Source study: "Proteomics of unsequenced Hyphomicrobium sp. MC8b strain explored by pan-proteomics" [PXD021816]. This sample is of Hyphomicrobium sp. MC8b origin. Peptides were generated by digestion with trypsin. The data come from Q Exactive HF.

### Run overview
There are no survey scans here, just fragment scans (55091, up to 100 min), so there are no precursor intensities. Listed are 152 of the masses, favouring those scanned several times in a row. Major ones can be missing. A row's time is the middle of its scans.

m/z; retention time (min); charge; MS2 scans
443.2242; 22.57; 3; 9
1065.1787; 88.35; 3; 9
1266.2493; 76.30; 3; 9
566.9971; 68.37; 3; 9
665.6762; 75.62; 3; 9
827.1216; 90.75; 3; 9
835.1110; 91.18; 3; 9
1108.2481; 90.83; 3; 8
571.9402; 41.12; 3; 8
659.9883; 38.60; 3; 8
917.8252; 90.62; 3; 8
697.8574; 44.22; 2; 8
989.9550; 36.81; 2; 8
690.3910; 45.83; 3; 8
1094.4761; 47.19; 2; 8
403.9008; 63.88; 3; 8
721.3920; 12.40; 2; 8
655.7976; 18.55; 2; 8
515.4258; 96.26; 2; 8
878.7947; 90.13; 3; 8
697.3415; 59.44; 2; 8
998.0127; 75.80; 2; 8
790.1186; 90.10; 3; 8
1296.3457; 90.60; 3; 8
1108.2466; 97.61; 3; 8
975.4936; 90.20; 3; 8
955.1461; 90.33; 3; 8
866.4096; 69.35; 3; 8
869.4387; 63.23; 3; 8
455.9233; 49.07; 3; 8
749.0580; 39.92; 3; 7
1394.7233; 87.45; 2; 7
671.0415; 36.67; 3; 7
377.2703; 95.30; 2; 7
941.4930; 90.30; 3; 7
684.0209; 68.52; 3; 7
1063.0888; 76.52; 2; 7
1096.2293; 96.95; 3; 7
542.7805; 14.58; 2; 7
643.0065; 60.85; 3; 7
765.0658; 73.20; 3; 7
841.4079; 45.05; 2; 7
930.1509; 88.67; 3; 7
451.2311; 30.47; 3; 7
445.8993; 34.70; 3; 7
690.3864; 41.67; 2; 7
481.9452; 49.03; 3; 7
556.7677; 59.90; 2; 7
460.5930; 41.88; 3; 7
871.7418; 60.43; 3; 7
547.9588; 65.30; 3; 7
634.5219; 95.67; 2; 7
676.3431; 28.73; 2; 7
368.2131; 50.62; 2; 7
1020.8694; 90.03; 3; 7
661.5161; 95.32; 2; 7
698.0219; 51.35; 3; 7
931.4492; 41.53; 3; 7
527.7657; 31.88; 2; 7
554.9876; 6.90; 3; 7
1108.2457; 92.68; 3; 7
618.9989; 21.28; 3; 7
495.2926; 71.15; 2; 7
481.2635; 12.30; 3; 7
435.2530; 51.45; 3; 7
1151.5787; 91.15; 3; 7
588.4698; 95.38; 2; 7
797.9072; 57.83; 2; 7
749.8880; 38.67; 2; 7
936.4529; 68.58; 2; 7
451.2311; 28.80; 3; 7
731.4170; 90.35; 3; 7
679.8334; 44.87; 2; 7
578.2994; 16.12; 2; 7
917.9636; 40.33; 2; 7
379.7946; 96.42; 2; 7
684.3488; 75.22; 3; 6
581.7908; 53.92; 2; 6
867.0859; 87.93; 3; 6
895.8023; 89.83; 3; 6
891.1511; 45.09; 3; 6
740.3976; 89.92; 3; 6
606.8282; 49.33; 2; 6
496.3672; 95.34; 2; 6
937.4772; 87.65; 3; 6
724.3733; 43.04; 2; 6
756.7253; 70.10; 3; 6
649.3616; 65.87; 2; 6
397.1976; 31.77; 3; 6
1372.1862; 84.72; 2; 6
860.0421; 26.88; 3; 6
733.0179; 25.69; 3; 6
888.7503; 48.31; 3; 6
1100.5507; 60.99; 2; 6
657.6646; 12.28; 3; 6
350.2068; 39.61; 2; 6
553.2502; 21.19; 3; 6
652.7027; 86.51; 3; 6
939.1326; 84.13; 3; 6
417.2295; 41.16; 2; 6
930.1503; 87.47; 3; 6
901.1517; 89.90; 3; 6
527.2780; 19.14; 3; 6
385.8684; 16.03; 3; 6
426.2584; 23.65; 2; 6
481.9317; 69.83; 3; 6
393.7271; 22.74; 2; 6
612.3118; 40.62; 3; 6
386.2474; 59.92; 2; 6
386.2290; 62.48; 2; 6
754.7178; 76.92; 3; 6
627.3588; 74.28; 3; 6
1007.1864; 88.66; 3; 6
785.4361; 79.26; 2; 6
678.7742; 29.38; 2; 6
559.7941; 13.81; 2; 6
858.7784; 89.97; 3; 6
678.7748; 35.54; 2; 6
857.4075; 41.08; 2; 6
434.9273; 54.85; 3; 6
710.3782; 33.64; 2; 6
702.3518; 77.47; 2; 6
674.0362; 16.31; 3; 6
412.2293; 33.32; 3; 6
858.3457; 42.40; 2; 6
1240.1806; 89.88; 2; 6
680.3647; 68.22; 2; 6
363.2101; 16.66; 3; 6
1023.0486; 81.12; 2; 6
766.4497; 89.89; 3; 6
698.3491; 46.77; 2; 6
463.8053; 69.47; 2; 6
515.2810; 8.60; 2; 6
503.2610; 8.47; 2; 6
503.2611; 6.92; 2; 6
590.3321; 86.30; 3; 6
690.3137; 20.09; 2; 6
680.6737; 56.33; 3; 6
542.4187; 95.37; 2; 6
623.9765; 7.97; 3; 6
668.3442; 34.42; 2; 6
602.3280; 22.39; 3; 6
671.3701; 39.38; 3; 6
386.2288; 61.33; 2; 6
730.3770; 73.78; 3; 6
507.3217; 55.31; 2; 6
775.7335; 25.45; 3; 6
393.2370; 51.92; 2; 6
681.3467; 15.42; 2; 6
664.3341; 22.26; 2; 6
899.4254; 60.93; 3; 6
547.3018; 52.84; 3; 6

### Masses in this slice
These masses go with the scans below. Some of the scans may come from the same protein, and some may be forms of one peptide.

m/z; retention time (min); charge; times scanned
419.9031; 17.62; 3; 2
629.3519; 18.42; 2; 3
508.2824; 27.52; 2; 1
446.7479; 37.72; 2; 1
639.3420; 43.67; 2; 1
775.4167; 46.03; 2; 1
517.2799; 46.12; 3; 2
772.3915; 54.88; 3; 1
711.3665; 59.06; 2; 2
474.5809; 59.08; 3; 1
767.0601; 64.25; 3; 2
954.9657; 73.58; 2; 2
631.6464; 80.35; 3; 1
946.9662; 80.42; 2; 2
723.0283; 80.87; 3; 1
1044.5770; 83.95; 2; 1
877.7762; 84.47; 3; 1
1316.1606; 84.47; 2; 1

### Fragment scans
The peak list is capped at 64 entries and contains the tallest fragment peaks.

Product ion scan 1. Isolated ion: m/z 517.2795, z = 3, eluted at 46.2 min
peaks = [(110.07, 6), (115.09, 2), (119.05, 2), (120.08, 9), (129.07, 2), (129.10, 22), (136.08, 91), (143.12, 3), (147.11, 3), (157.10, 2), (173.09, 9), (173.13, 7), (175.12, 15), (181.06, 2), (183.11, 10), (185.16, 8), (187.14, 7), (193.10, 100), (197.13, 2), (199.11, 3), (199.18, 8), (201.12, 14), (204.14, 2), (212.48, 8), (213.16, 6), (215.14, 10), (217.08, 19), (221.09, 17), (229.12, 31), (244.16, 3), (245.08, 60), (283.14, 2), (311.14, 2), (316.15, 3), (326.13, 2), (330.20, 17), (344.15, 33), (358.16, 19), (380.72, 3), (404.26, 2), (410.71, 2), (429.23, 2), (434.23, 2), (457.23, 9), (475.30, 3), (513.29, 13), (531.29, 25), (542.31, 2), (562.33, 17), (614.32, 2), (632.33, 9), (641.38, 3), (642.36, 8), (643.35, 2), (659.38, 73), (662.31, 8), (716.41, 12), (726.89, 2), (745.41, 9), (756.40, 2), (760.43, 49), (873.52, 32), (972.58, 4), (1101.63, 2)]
Identified fragments:
147.11  y(1) +K
404.26  y(3) +TR
475.30  y(4) +A
562.33  y(5) +S
659.38  y(6) +P
330.20  y(6)²⁺
760.43  y(7) +T
380.72  y(7)²⁺
873.52  y(8) +I
972.58  y(9) +V
1101.63  y(10) +E
221.09  b(2) +GY
129.10  y(1)-H2O
641.38  y(6)-H2O
642.36  y(6)-NH3
542.31  y(10)-H2O²⁺
193.10  a(2)
173.09  AT internal
185.16  VI-CO internal
187.14  IT-CO internal
197.13  IT-H2O internal
199.11  TP internal
201.12  ID-CO internal
213.16  VI internal
215.14  IT internal
217.08  DE-CO internal
229.12  ID internal
245.08  DE internal
326.13  DEV-H2O internal
344.15  DEV internal
358.16  IDE internal
457.23  IDEV internal
136.08  imm(Y)
Match: GYIDEVITPSATRK - firm, 99%
Source protein: Propionyl-CoA carboxylase beta chain (SAMN04488557_1583, A0A1I7NCN1, Hyphomicrobium facile)

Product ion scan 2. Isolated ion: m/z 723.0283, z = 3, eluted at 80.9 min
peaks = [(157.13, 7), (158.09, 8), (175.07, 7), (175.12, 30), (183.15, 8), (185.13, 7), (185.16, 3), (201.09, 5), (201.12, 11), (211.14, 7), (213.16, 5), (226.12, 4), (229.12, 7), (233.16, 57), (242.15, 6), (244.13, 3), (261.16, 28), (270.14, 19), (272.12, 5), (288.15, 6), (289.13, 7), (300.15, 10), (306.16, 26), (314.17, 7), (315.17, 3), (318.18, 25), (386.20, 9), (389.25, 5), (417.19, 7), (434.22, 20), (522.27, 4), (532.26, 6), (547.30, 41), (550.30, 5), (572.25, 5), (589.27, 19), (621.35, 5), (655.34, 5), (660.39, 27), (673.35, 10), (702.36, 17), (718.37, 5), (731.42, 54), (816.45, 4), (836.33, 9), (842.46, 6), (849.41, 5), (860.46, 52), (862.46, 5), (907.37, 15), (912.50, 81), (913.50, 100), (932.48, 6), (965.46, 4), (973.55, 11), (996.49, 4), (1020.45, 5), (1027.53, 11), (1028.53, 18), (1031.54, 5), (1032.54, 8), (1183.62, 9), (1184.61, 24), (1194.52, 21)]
Identified fragments:
175.12  y(1) +R
306.16  y(2) +M
434.22  y(3) +Q
547.30  y(4) +L
660.39  y(5) +L
731.42  y(6) +A
860.46  y(7) +E
973.55  y(8) +L
175.07  b(2) +SS
288.15  b(3) +I
673.35  b(7)
965.46  b(9) +YE
1194.52  b(11) +ND
158.09  y(1)-NH3
289.13  y(2)-NH3
417.19  y(3)-NH3
842.46  y(7)-H2O
1184.61  y(10)-H2O
270.14  b(3)-H2O
655.34  b(7)-H2O
300.15  IAD internal
314.17  LEA internal
315.17  ADK internal
386.20  ADKA internal
Match: SSIADKAYENDLEALLQMR - firm, 99%
Source protein: Propionyl-CoA carboxylase beta chain (SAMN04488557_1583, A0A1I7NCN1, Hyphomicrobium facile)

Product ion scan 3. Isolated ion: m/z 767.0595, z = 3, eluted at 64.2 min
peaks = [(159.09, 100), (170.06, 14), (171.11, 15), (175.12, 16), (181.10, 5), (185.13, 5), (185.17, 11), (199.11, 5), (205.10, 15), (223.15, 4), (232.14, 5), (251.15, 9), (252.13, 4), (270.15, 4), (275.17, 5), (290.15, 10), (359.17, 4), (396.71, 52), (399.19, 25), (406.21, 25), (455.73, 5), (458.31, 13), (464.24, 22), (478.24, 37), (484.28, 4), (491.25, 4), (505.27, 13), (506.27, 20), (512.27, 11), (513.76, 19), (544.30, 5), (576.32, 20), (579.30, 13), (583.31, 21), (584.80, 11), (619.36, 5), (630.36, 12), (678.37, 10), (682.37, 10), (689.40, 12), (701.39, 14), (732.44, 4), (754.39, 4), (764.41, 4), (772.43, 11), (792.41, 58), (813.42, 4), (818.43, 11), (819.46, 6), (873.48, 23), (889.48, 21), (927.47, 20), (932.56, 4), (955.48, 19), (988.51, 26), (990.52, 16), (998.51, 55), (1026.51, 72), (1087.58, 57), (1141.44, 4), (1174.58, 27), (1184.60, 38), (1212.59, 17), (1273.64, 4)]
Identified fragments:
275.17  y(3) +GAK
406.21  y(4) +M
505.27  y(5) +V
576.32  y(6) +A
689.40  y(7) +I
889.48  y(9) +AE
990.52  y(10) +T
1087.58  y(11) +P
544.30  y(11)²⁺
251.15  b(2) +HI
579.30  b(5) +RGD
290.15  b(5)²⁺
678.37  b(6) +V
792.41  b(7) +N
396.71  b(7)²⁺
955.48  b(8) +Y
478.24  b(8)²⁺
1026.51  b(9) +A
513.76  b(9)²⁺
1212.59  b(10) +W
223.15  a(2)
764.41  a(7)
927.47  a(8)
998.51  a(9)
1184.60  a(10)
171.11  AV internal
181.10  PT-H2O internal
185.13  IA internal
199.11  PT internal
252.13  PTA-H2O internal
270.15  PTA internal
359.17  AVMG internal
399.19  PTAE internal
512.27  PTAEI internal
583.31  PTAEIA internal
159.09  imm(W)
Match: HIRGDVNYAWPTAEIAVMGAK - firm, 99%
Source protein: Propionyl-CoA carboxylase beta chain (SAMN04488557_1583, A0A1I7NCN1, Hyphomicrobium facile)

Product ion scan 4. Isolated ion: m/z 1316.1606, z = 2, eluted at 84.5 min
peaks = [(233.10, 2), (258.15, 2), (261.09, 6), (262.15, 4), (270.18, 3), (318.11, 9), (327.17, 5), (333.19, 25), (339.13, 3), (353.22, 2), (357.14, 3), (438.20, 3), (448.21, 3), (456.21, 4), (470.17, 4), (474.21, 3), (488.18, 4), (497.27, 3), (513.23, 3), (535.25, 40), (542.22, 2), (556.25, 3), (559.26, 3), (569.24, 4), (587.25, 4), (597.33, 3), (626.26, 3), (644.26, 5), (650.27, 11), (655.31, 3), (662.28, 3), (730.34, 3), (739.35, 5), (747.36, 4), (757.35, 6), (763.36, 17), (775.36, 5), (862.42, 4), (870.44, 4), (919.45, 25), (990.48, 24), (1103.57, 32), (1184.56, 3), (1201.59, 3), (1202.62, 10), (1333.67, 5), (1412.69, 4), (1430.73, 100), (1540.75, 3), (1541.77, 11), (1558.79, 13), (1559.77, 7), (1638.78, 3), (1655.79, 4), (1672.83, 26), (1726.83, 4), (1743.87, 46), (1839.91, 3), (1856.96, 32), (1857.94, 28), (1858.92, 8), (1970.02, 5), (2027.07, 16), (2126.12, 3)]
Identified fragments: nothing assigned
Match: no peptide assigned

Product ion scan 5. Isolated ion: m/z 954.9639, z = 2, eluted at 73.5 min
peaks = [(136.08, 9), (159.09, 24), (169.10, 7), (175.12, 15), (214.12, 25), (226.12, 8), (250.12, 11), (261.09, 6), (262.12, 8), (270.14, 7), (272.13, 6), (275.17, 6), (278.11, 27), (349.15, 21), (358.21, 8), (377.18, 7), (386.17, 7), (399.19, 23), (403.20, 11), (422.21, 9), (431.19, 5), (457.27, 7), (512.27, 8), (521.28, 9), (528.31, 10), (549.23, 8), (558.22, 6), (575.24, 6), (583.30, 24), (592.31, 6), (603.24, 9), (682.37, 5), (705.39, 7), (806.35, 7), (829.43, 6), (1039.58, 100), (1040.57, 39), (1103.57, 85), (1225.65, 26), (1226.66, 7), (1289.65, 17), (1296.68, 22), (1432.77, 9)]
Identified fragments:
275.17  y(3) +GAK
422.21  y(4) +M[+15.9949]
521.28  y(5) +V
592.31  y(6) +A
705.39  y(7) +I
1103.57  y(11)
1289.65  y(12) +W
272.13  b(3) +GDV
386.17  b(4) +N
549.23  b(5) +Y
806.35  b(7) +AW
358.21  y(4)-CH4SO
528.31  y(6)-CH4SO
1039.58  y(11)-CH4SO
603.24  b(6)-NH3
270.14  PTA internal
349.15  NYA internal
377.18  VNY internal
399.19  PTAE internal
512.27  PTAEI internal
136.08  imm(Y)
159.09  imm(W)
Match: GDVNYAWPTAEIAVM[+15.9949]GAK - firm, 99%
Source protein: Propionyl-CoA carboxylase beta chain (SAMN04488557_1583, A0A1I7NCN1, Hyphomicrobium facile)

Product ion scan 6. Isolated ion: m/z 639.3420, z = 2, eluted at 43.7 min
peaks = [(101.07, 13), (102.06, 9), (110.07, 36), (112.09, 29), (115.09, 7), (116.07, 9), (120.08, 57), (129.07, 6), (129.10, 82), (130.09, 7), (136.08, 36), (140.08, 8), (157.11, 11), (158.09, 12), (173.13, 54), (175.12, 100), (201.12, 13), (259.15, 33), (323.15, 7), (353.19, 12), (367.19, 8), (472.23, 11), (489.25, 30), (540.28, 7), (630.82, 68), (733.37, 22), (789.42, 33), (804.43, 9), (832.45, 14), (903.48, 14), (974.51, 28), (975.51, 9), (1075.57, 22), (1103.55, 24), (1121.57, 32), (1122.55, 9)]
Identified fragments:
175.12  y(1) +R
789.42  y(7)
1121.57  y(10) +FAN
489.25  b(4)
733.37  b(6) +PF
367.19  b(6)²⁺
832.45  b(7) +V
903.48  b(8) +A
974.51  b(9) +A
1103.55  b(10) +E
157.11  y(1)-H2O
158.09  y(1)-NH3
472.23  b(4)-NH3
1075.57  a(10)
630.82  prec-NH3²⁺
102.06  imm(E)
112.09  imm(R-NH3)
120.08  imm(F)
Match: RFANPFVAAER - firm, 99%
Source protein: Propionyl-CoA carboxylase beta chain (SAMN04488557_1583, A0A1I7NCN1, Hyphomicrobium facile)

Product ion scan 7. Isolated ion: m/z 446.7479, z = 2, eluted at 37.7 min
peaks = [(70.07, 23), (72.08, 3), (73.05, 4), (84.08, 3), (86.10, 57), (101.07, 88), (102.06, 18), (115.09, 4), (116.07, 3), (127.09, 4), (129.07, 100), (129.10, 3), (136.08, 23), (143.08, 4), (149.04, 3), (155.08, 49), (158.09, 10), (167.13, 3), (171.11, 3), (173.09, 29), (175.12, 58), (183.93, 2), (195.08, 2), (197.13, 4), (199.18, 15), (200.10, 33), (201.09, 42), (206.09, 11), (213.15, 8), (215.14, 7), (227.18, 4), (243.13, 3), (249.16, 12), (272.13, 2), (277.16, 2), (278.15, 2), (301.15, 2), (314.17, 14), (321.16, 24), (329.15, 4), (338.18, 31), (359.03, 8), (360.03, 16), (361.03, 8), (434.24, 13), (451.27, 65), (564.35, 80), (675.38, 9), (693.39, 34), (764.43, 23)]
Identified fragments:
175.12  y(1) +R
338.18  y(2) +Y
451.27  y(3) +L
564.35  y(4) +I
693.39  y(5) +E
764.43  y(6) +A
129.07  b(2) +GA
200.10  b(3) +A
329.15  b(4) +E
158.09  y(1)-NH3
321.16  y(2)-NH3
434.24  y(3)-NH3
675.38  y(5)-H2O
101.07  a(2)
115.09  AA-CO internal
143.08  AA internal
173.09  AE-CO internal
199.18  IL-CO internal
201.09  AE internal
215.14  EI-CO internal
227.18  IL internal
243.13  EI internal
249.16  LY-CO internal
277.16  LY internal
314.17  AEI internal
86.10  imm(L/I)
102.06  imm(E)
136.08  imm(Y)
Match: GAAEILYR - firm, 99%
Source protein: Propionyl-CoA carboxylase beta chain (SAMN04488557_1583, A0A1I7NCN1, Hyphomicrobium facile)

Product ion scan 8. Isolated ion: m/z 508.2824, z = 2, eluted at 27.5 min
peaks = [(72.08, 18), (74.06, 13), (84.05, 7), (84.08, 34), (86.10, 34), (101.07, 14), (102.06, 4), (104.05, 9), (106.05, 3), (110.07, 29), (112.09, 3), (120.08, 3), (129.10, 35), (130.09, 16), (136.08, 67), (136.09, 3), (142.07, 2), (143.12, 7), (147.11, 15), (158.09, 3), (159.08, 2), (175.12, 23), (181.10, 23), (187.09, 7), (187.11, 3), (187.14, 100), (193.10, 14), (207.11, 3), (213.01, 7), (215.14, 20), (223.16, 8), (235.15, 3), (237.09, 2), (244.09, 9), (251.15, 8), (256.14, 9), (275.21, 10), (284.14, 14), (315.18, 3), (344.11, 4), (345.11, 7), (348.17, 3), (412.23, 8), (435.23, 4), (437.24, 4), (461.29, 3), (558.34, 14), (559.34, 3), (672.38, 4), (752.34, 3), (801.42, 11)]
Identified fragments:
147.11  y(1) +K
275.21  y(2) +K
461.29  y(3) +W
558.34  y(4) +P
672.38  y(5) +N
801.42  y(6) +E
215.14  b(2) +TL
435.23  b(7)²⁺
129.10  y(1)-H2O
130.09  y(1)-NH3
74.06  a(1)
187.14  a(2)
412.23  PWK internal
84.05  imm(E-H2O)
84.08  imm(K-NH3)
86.10  imm(L/I)
102.06  imm(E)
Match: TLENPWKK - firm, 99%
Source protein: Propionyl-CoA carboxylase beta chain (SAMN04488557_1583, A0A1I7NCN1, Hyphomicrobium facile)

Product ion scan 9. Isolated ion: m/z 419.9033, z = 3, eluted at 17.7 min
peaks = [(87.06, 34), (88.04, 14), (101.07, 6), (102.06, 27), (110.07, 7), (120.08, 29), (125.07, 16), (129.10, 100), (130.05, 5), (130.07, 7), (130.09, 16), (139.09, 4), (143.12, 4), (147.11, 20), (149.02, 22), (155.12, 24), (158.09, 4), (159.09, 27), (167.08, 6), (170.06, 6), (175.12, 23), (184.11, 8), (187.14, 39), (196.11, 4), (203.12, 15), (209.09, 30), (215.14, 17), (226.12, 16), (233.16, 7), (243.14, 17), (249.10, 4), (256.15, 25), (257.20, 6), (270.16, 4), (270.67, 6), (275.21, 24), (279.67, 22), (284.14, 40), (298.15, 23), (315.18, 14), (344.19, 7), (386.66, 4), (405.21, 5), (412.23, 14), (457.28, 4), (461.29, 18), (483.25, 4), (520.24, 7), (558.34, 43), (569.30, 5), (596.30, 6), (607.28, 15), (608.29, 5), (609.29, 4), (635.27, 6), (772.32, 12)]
Relative to scan 8, this peptide measures about 242.14 Da heavier. Shared peaks include scan 8's y(1), y(2), y(3) and y(4). Moved by the same mass: that scan's b(2) to 457.28 (b(4) here).
Identified fragments:
147.11  y(1) +K
275.21  y(2) +K
461.29  y(3) +W
558.34  y(4) +P
279.67  y(4)²⁺
243.14  b(2) +NK
344.19  b(3) +T
457.28  b(4) +L
129.10  y(1)-H2O
130.09  y(1)-NH3
257.20  y(2)-H2O
226.12  b(2)-NH3
87.06  a(1)
412.23  PWK internal
102.06  imm(E)
159.09  imm(W)
Match: NKTLENPWKK - firm, 99%
Source protein: Propionyl-CoA carboxylase beta chain (SAMN04488557_1583, A0A1I7NCN1, Hyphomicrobium facile)

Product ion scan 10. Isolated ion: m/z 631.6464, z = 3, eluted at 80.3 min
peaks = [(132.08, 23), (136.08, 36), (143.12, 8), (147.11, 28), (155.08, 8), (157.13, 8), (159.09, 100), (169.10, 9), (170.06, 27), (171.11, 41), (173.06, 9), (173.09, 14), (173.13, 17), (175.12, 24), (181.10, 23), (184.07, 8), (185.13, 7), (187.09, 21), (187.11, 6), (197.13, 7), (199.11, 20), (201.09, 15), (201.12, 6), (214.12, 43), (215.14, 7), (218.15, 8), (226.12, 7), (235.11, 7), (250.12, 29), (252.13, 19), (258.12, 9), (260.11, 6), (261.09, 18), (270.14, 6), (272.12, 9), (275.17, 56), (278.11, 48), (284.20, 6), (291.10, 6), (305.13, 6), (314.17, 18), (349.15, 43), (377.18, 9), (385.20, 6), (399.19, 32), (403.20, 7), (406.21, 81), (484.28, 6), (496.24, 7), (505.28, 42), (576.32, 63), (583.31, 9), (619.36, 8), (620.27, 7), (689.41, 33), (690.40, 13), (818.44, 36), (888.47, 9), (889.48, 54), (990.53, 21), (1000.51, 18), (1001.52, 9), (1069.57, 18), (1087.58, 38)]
Relative to scan 5, this peptide measures about 16.00 Da lighter. Shared peaks include that scan's b(3) and y(3). Moved by the same mass: scan 5's y(4) to 406.21, y(5) to 505.28, y(6) to 576.32, y(7) to 689.41, y(11) to 1087.58.
Identified fragments:
147.11  y(1) +K
218.15  y(2) +A
275.17  y(3) +G
406.21  y(4) +M
505.28  y(5) +V
576.32  y(6) +A
689.41  y(7) +I
818.44  y(8) +E
889.48  y(9) +A
990.53  y(10) +T
1087.58  y(11) +P
173.06  b(2) +GD
272.12  b(3) +V
620.27  b(6) +NYA
201.12  y(2)-NH3
1069.57  y(11)-H2O
143.12  AV-CO internal
155.08  TA-H2O internal
157.13  IA-CO internal
171.11  AV internal
173.09  TA internal
181.10  PT-H2O internal
185.13  IA internal
199.11  PT internal
201.09  AE internal
214.12  VN internal
235.11  YA internal
250.12  NY-CO internal
252.13  PTA-H2O internal
258.12  AW internal
260.11  MGA internal
270.14  PTA internal
278.11  NY internal
284.20  IAV internal
314.17  AEI internal
349.15  NYA internal
377.18  VNY internal
399.19  PTAE internal
583.31  PTAEIA internal
136.08  imm(Y)
159.09  imm(W)
Match: GDVNYAWPTAEIAVMGAK - firm, 99%
Source protein: Propionyl-CoA carboxylase beta chain (SAMN04488557_1583, A0A1I7NCN1, Hyphomicrobium facile)

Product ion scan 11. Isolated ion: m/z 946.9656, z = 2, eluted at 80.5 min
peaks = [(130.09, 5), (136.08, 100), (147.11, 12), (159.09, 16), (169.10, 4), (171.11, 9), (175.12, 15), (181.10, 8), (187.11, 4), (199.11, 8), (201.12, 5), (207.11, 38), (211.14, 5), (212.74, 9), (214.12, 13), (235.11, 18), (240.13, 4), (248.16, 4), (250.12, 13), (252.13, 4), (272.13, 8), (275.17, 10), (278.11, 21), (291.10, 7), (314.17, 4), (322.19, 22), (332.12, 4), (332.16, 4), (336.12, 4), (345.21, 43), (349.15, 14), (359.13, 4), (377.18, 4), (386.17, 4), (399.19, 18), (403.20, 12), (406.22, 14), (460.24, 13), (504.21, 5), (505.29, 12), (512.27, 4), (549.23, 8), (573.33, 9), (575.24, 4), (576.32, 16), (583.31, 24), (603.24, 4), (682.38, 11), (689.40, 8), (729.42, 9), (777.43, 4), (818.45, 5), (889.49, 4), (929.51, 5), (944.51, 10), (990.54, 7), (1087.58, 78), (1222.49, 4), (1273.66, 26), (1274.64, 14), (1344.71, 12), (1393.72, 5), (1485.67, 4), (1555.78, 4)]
Same neutral mass as scan 10, in a different charge state and at about the same time. Shared peaks include that scan's y(4), y(5), y(6), y(7), y(8), y(9), y(10) and y(11).
Identified fragments:
147.11  y(1) +K
275.17  y(3) +GA
406.22  y(4) +M
505.29  y(5) +V
576.32  y(6) +A
689.40  y(7) +I
818.45  y(8) +E
889.49  y(9) +A
990.54  y(10) +T
1087.58  y(11) +P
1273.66  y(12) +W
1344.71  y(13) +A
272.13  b(3) +GDV
386.17  b(4) +N
549.23  b(5) +Y
130.09  y(1)-NH3
201.12  y(2)-NH3
603.24  b(6)-NH3
171.11  AV internal
181.10  PT-H2O internal
199.11  PT internal
214.12  VN internal
250.12  NY-CO internal
278.11  NY internal
314.17  AEI internal
349.15  NYA internal
377.18  VNY internal
512.27  PTAEI internal
583.31  PTAEIA internal
136.08  imm(Y)
159.09  imm(W)
Match: GDVNYAWPTAEIAVMGAK - firm, 99%
Source protein: Propionyl-CoA carboxylase beta chain (SAMN04488557_1583, A0A1I7NCN1, Hyphomicrobium facile)

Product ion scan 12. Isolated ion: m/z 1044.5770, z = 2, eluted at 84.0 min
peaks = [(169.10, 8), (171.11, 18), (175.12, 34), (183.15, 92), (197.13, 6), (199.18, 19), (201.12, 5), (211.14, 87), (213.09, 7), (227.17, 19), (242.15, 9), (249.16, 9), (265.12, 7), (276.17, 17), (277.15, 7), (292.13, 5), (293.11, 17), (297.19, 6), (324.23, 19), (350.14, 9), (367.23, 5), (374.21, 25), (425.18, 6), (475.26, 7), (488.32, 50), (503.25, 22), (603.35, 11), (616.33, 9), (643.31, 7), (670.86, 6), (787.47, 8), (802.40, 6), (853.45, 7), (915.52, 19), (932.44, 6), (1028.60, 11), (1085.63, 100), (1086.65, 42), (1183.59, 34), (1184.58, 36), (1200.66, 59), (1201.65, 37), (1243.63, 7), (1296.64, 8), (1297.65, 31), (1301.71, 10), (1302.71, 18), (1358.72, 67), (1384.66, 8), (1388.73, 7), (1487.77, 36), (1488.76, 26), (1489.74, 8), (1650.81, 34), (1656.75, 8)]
Identified fragments:
175.12  y(1) +R
276.17  y(2) +T
488.32  y(4) +LV
603.35  y(5) +D
787.47  y(7) +AI
915.52  y(8) +Q
1028.60  y(9) +I
1085.63  y(10) +G
1200.66  y(11) +N[+0.9840]
1301.71  y(12) +T
1358.72  y(13) +G
1487.77  y(14) +E
1650.81  y(15) +Y
227.17  b(2) +IL
324.23  b(3) +P
670.86  y(13)-H2O²⁺
199.18  a(2)
171.11  GI internal
183.15  LP-CO internal
201.12  VT internal
211.14  LP internal
242.15  IQ internal
249.16  IY-CO internal
265.12  YE-CO internal
277.15  IY internal
293.11  YE internal
350.14  YEG internal
374.21  PIY internal
503.25  PIYE internal
1302.71  y(12) isotope
Match: ILPIYEGTN[+0.9840]GIQAIDLVTR at M+1 - good, 90%
Source protein: 3-methylmercaptopropionyl-CoA dehydrogenase (SAMN04488557_2128, A0A1I7NGP7, Hyphomicrobium facile)

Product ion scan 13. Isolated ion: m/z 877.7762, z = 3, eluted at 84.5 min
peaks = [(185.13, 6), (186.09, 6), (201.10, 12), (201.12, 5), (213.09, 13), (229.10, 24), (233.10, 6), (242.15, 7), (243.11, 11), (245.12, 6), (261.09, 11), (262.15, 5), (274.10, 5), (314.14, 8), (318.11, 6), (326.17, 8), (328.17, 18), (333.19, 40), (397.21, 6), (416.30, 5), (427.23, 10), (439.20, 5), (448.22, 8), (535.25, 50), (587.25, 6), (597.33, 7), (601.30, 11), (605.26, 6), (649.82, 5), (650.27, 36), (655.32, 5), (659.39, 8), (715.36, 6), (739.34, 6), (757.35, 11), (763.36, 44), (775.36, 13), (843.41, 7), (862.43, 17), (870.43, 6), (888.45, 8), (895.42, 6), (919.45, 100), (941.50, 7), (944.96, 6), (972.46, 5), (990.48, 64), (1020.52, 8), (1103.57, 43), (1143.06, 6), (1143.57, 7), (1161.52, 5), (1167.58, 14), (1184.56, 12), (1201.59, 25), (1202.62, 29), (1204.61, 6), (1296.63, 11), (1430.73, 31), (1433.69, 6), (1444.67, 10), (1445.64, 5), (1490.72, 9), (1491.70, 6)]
Identified fragments: nothing assigned
Match: unknown

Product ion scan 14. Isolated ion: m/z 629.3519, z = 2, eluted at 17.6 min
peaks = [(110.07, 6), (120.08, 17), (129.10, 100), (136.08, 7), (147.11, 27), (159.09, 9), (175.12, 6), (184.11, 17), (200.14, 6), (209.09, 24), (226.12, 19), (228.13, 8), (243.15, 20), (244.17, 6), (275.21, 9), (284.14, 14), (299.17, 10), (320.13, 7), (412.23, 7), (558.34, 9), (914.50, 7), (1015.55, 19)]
The same neutral mass as scan 9, in a different charge state and at about the same time. Shared peaks include that scan's b(2), y(1), y(2) and y(4).
Identified fragments:
147.11  y(1) +K
275.21  y(2) +K
558.34  y(4) +PW
914.50  y(7) +LEN
1015.55  y(8) +T
243.15  b(2) +NK
129.10  y(1)-H2O
226.12  b(2)-NH3
412.23  PWK internal
159.09  imm(W)
Match: NKTLENPWKK - firm, 99%
Source protein: Propionyl-CoA carboxylase beta chain (SAMN04488557_1583, A0A1I7NCN1, Hyphomicrobium facile)

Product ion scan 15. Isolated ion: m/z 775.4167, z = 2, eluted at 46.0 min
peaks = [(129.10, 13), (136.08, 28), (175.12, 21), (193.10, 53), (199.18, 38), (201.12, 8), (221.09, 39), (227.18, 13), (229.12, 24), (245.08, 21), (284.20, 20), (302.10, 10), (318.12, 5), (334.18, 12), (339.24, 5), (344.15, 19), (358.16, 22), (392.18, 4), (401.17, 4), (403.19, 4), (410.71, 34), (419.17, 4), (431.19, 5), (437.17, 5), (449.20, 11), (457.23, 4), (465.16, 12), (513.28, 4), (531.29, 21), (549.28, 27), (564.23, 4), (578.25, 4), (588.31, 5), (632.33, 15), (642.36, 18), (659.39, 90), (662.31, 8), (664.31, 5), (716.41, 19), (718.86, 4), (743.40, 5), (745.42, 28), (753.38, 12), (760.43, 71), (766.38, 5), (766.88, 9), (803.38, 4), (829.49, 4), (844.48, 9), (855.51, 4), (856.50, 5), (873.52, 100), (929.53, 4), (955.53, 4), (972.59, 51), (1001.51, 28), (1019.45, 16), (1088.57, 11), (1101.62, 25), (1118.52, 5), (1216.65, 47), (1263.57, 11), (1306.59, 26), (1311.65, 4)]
Same neutral mass as scan 1, in a different charge state and at about the same time. Recurring here: scan 1's b(2), y(6), y(7), y(8), y(9) and y(10).
Identified fragments:
659.39  y(6)
760.43  y(7) +T
873.52  y(8) +I
972.59  y(9) +V
1101.62  y(10) +E
1216.65  y(11) +D
221.09  b(2) +GY
334.18  b(3) +I
449.20  b(4) +D
578.25  b(5) +E
129.10  y(1)-H2O
642.36  y(6)-NH3
743.40  y(7)-NH3
855.51  y(8)-H2O
431.19  b(4)-H2O
193.10  a(2)
201.12  ID-CO internal
229.12  ID internal
245.08  DE internal
344.15  DEV internal
358.16  IDE internal
392.18  YID internal
457.23  IDEV internal
513.28  PSATR internal
136.08  imm(Y)
Match: GYIDEVITPSATRK - firm, 99%
Source protein: Propionyl-CoA carboxylase beta chain (SAMN04488557_1583, A0A1I7NCN1, Hyphomicrobium facile)

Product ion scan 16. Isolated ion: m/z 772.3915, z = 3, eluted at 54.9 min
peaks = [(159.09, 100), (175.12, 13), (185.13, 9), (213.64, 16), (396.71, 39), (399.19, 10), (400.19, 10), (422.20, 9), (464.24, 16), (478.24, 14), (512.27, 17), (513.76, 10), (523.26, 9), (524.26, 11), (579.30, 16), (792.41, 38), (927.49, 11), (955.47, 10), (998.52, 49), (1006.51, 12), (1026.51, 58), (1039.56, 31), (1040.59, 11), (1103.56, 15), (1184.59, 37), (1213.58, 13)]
Against scan 3, the neutral mass is about 16.00 Da heavier. Recurring here: that scan's b(5), b(7), b(7)²⁺, b(8), b(8)²⁺, b(9) and b(9)²⁺. Shifted by that mass: that scan's y(4) to 422.20, y(10) to 1006.51.
Identified fragments:
422.20  y(4)
1006.51  y(10)
579.30  b(5)
792.41  b(7) +VN
396.71  b(7)²⁺
955.47  b(8) +Y
478.24  b(8)²⁺
1026.51  b(9) +A
513.76  b(9)²⁺
998.52  a(9)
185.13  IA internal
399.19  PTAE internal
512.27  PTAEI internal
159.09  imm(W)
Match: HIRGDVNYAWPTAEIAVM[+15.9949]GAK - good, 90%
Source protein: Propionyl-CoA carboxylase beta chain (SAMN04488557_1583, A0A1I7NCN1, Hyphomicrobium facile)

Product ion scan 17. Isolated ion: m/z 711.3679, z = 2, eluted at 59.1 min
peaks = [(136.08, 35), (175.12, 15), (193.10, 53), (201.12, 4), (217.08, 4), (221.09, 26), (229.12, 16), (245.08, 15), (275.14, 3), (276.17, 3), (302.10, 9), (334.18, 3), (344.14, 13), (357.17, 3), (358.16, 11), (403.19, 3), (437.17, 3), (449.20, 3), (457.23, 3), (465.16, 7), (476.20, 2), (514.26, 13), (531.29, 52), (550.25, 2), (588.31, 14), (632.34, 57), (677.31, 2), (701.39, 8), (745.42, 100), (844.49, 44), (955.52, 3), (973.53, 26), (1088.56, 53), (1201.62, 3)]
Compared with scan 1, the neutral mass is about 128.10 Da lighter. Shared peaks include that scan's b(2). Shifted by that mass: scan 1's y(3) to 276.17 (y(2) here), y(6) to 531.29 (y(5) here), y(7) to 632.34 (y(6) here), y(8) to 745.42 (y(7) here), y(9) to 844.49 (y(8) here).
Identified fragments:
175.12  y(1) +R
276.17  y(2) +T
531.29  y(5) +PSA
632.34  y(6) +T
745.42  y(7) +I
844.49  y(8) +V
973.53  y(9) +E
1088.56  y(10) +D
221.09  b(2) +GY
334.18  b(3) +I
449.20  b(4) +D
677.31  b(6) +EV
514.26  y(5)-NH3
955.52  y(9)-H2O
193.10  a(2)
201.12  ID-CO internal
217.08  DE-CO internal
229.12  ID internal
245.08  DE internal
344.14  DEV internal
357.17  TPSA internal
358.16  IDE internal
457.23  IDEV internal
136.08  imm(Y)
Match: GYIDEVITPSATR - firm, 99%
Source protein: Propionyl-CoA carboxylase beta chain (SAMN04488557_1583, A0A1I7NCN1, Hyphomicrobium facile)

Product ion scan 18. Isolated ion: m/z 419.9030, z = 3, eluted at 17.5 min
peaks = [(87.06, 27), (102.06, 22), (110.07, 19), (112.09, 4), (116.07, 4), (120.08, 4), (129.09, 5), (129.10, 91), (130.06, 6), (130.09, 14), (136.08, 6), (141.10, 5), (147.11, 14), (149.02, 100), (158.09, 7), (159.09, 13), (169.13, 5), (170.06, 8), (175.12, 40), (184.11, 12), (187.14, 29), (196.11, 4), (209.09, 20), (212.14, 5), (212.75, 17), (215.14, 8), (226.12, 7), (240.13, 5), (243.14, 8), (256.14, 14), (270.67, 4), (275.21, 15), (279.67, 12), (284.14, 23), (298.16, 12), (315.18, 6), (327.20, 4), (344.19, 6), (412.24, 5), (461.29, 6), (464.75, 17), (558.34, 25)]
The same precursor as scan 9 and at about the same time. Shared peaks include that scan's b(2), b(3), y(1), y(2), y(3), y(4) and y(4)²⁺.
Identified fragments:
147.11  y(1) +K
275.21  y(2) +K
461.29  y(3) +W
558.34  y(4) +P
279.67  y(4)²⁺
243.14  b(2) +NK
344.19  b(3) +T
129.10  y(1)-H2O
130.09  y(1)-NH3
226.12  b(2)-NH3
87.06  a(1)
412.24  PWK internal
102.06  imm(E)
159.09  imm(W)
Match: NKTLENPWKK - firm, 99%
Source protein: Propionyl-CoA carboxylase beta chain (SAMN04488557_1583, A0A1I7NCN1, Hyphomicrobium facile)

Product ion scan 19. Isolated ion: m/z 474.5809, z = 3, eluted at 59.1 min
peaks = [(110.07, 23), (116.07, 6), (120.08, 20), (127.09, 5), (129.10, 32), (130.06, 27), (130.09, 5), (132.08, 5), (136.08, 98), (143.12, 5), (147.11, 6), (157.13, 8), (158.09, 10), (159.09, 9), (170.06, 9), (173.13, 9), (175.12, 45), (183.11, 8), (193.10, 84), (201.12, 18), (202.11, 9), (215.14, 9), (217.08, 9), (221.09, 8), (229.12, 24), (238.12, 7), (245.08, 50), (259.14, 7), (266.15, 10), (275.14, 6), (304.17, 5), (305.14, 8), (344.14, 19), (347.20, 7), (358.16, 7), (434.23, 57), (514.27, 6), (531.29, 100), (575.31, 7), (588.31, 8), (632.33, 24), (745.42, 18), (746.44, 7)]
The same neutral mass as scan 17, in a different charge state and at about the same time. Recurring here: scan 17's b(2), y(1), y(5), y(6) and y(7).
Identified fragments:
175.12  y(1) +R
347.20  y(3) +AT
434.23  y(4) +S
531.29  y(5) +P
266.15  y(5)²⁺
632.33  y(6) +T
745.42  y(7) +I
221.09  b(2) +GY
158.09  y(1)-NH3
259.14  y(2)-NH3
514.27  y(5)-NH3
193.10  a(2)
201.12  ID-CO internal
215.14  IT internal
217.08  DE-CO internal
229.12  ID internal
245.08  DE internal
344.14  DEV internal
358.16  IDE internal
136.08  imm(Y)
Match: GYIDEVITPSATR - firm, 99%
Source protein: Propionyl-CoA carboxylase beta chain (SAMN04488557_1583, A0A1I7NCN1, Hyphomicrobium facile)

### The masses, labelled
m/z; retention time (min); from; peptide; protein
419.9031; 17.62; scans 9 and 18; NKTLENPWKK; Propionyl-CoA carboxylase beta chain (A0A1I7NCN1)
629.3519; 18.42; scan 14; NKTLENPWKK; Propionyl-CoA carboxylase beta chain (A0A1I7NCN1)
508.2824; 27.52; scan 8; TLENPWKK; Propionyl-CoA carboxylase beta chain (A0A1I7NCN1)
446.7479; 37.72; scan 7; GAAEILYR; Propionyl-CoA carboxylase beta chain (A0A1I7NCN1)
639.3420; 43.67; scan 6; RFANPFVAAER; Propionyl-CoA carboxylase beta chain (A0A1I7NCN1)
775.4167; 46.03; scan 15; GYIDEVITPSATRK; Propionyl-CoA carboxylase beta chain (A0A1I7NCN1)
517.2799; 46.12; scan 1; GYIDEVITPSATRK; Propionyl-CoA carboxylase beta chain (A0A1I7NCN1)
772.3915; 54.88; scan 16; HIRGDVNYAWPTAEIAVM[+15.9949]GAK; Propionyl-CoA carboxylase beta chain (A0A1I7NCN1)
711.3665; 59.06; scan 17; GYIDEVITPSATR; Propionyl-CoA carboxylase beta chain (A0A1I7NCN1)
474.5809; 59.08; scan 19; GYIDEVITPSATR; Propionyl-CoA carboxylase beta chain (A0A1I7NCN1)
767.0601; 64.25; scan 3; HIRGDVNYAWPTAEIAVMGAK; Propionyl-CoA carboxylase beta chain (A0A1I7NCN1)
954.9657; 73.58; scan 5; GDVNYAWPTAEIAVM[+15.9949]GAK; Propionyl-CoA carboxylase beta chain (A0A1I7NCN1)
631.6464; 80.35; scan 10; GDVNYAWPTAEIAVMGAK; Propionyl-CoA carboxylase beta chain (A0A1I7NCN1)
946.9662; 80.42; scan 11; GDVNYAWPTAEIAVMGAK; Propionyl-CoA carboxylase beta chain (A0A1I7NCN1)
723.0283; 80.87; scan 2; SSIADKAYENDLEALLQMR; Propionyl-CoA carboxylase beta chain (A0A1I7NCN1)
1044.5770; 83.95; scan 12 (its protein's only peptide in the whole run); ILPIYEGTN[+0.9840]GIQAIDLVTR at M+1; 3-methylmercaptopropionyl-CoA dehydrogenase (A0A1I7NGP7) (rests on one peptide)
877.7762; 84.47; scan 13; not assigned; -
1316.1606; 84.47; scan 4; not assigned; -

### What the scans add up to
- Scans 1, 2, 3, 5, 6, 7, 8, 9, 10, 11, 14, 15, 16, 17, 18 and 19: 9 peptides of Propionyl-CoA carboxylase beta chain (SAMN04488557_1583, A0A1I7NCN1, Hyphomicrobium facile). These scans cover residues 221-239, 413-441, 460-484 and 495-504 of its 510 residues.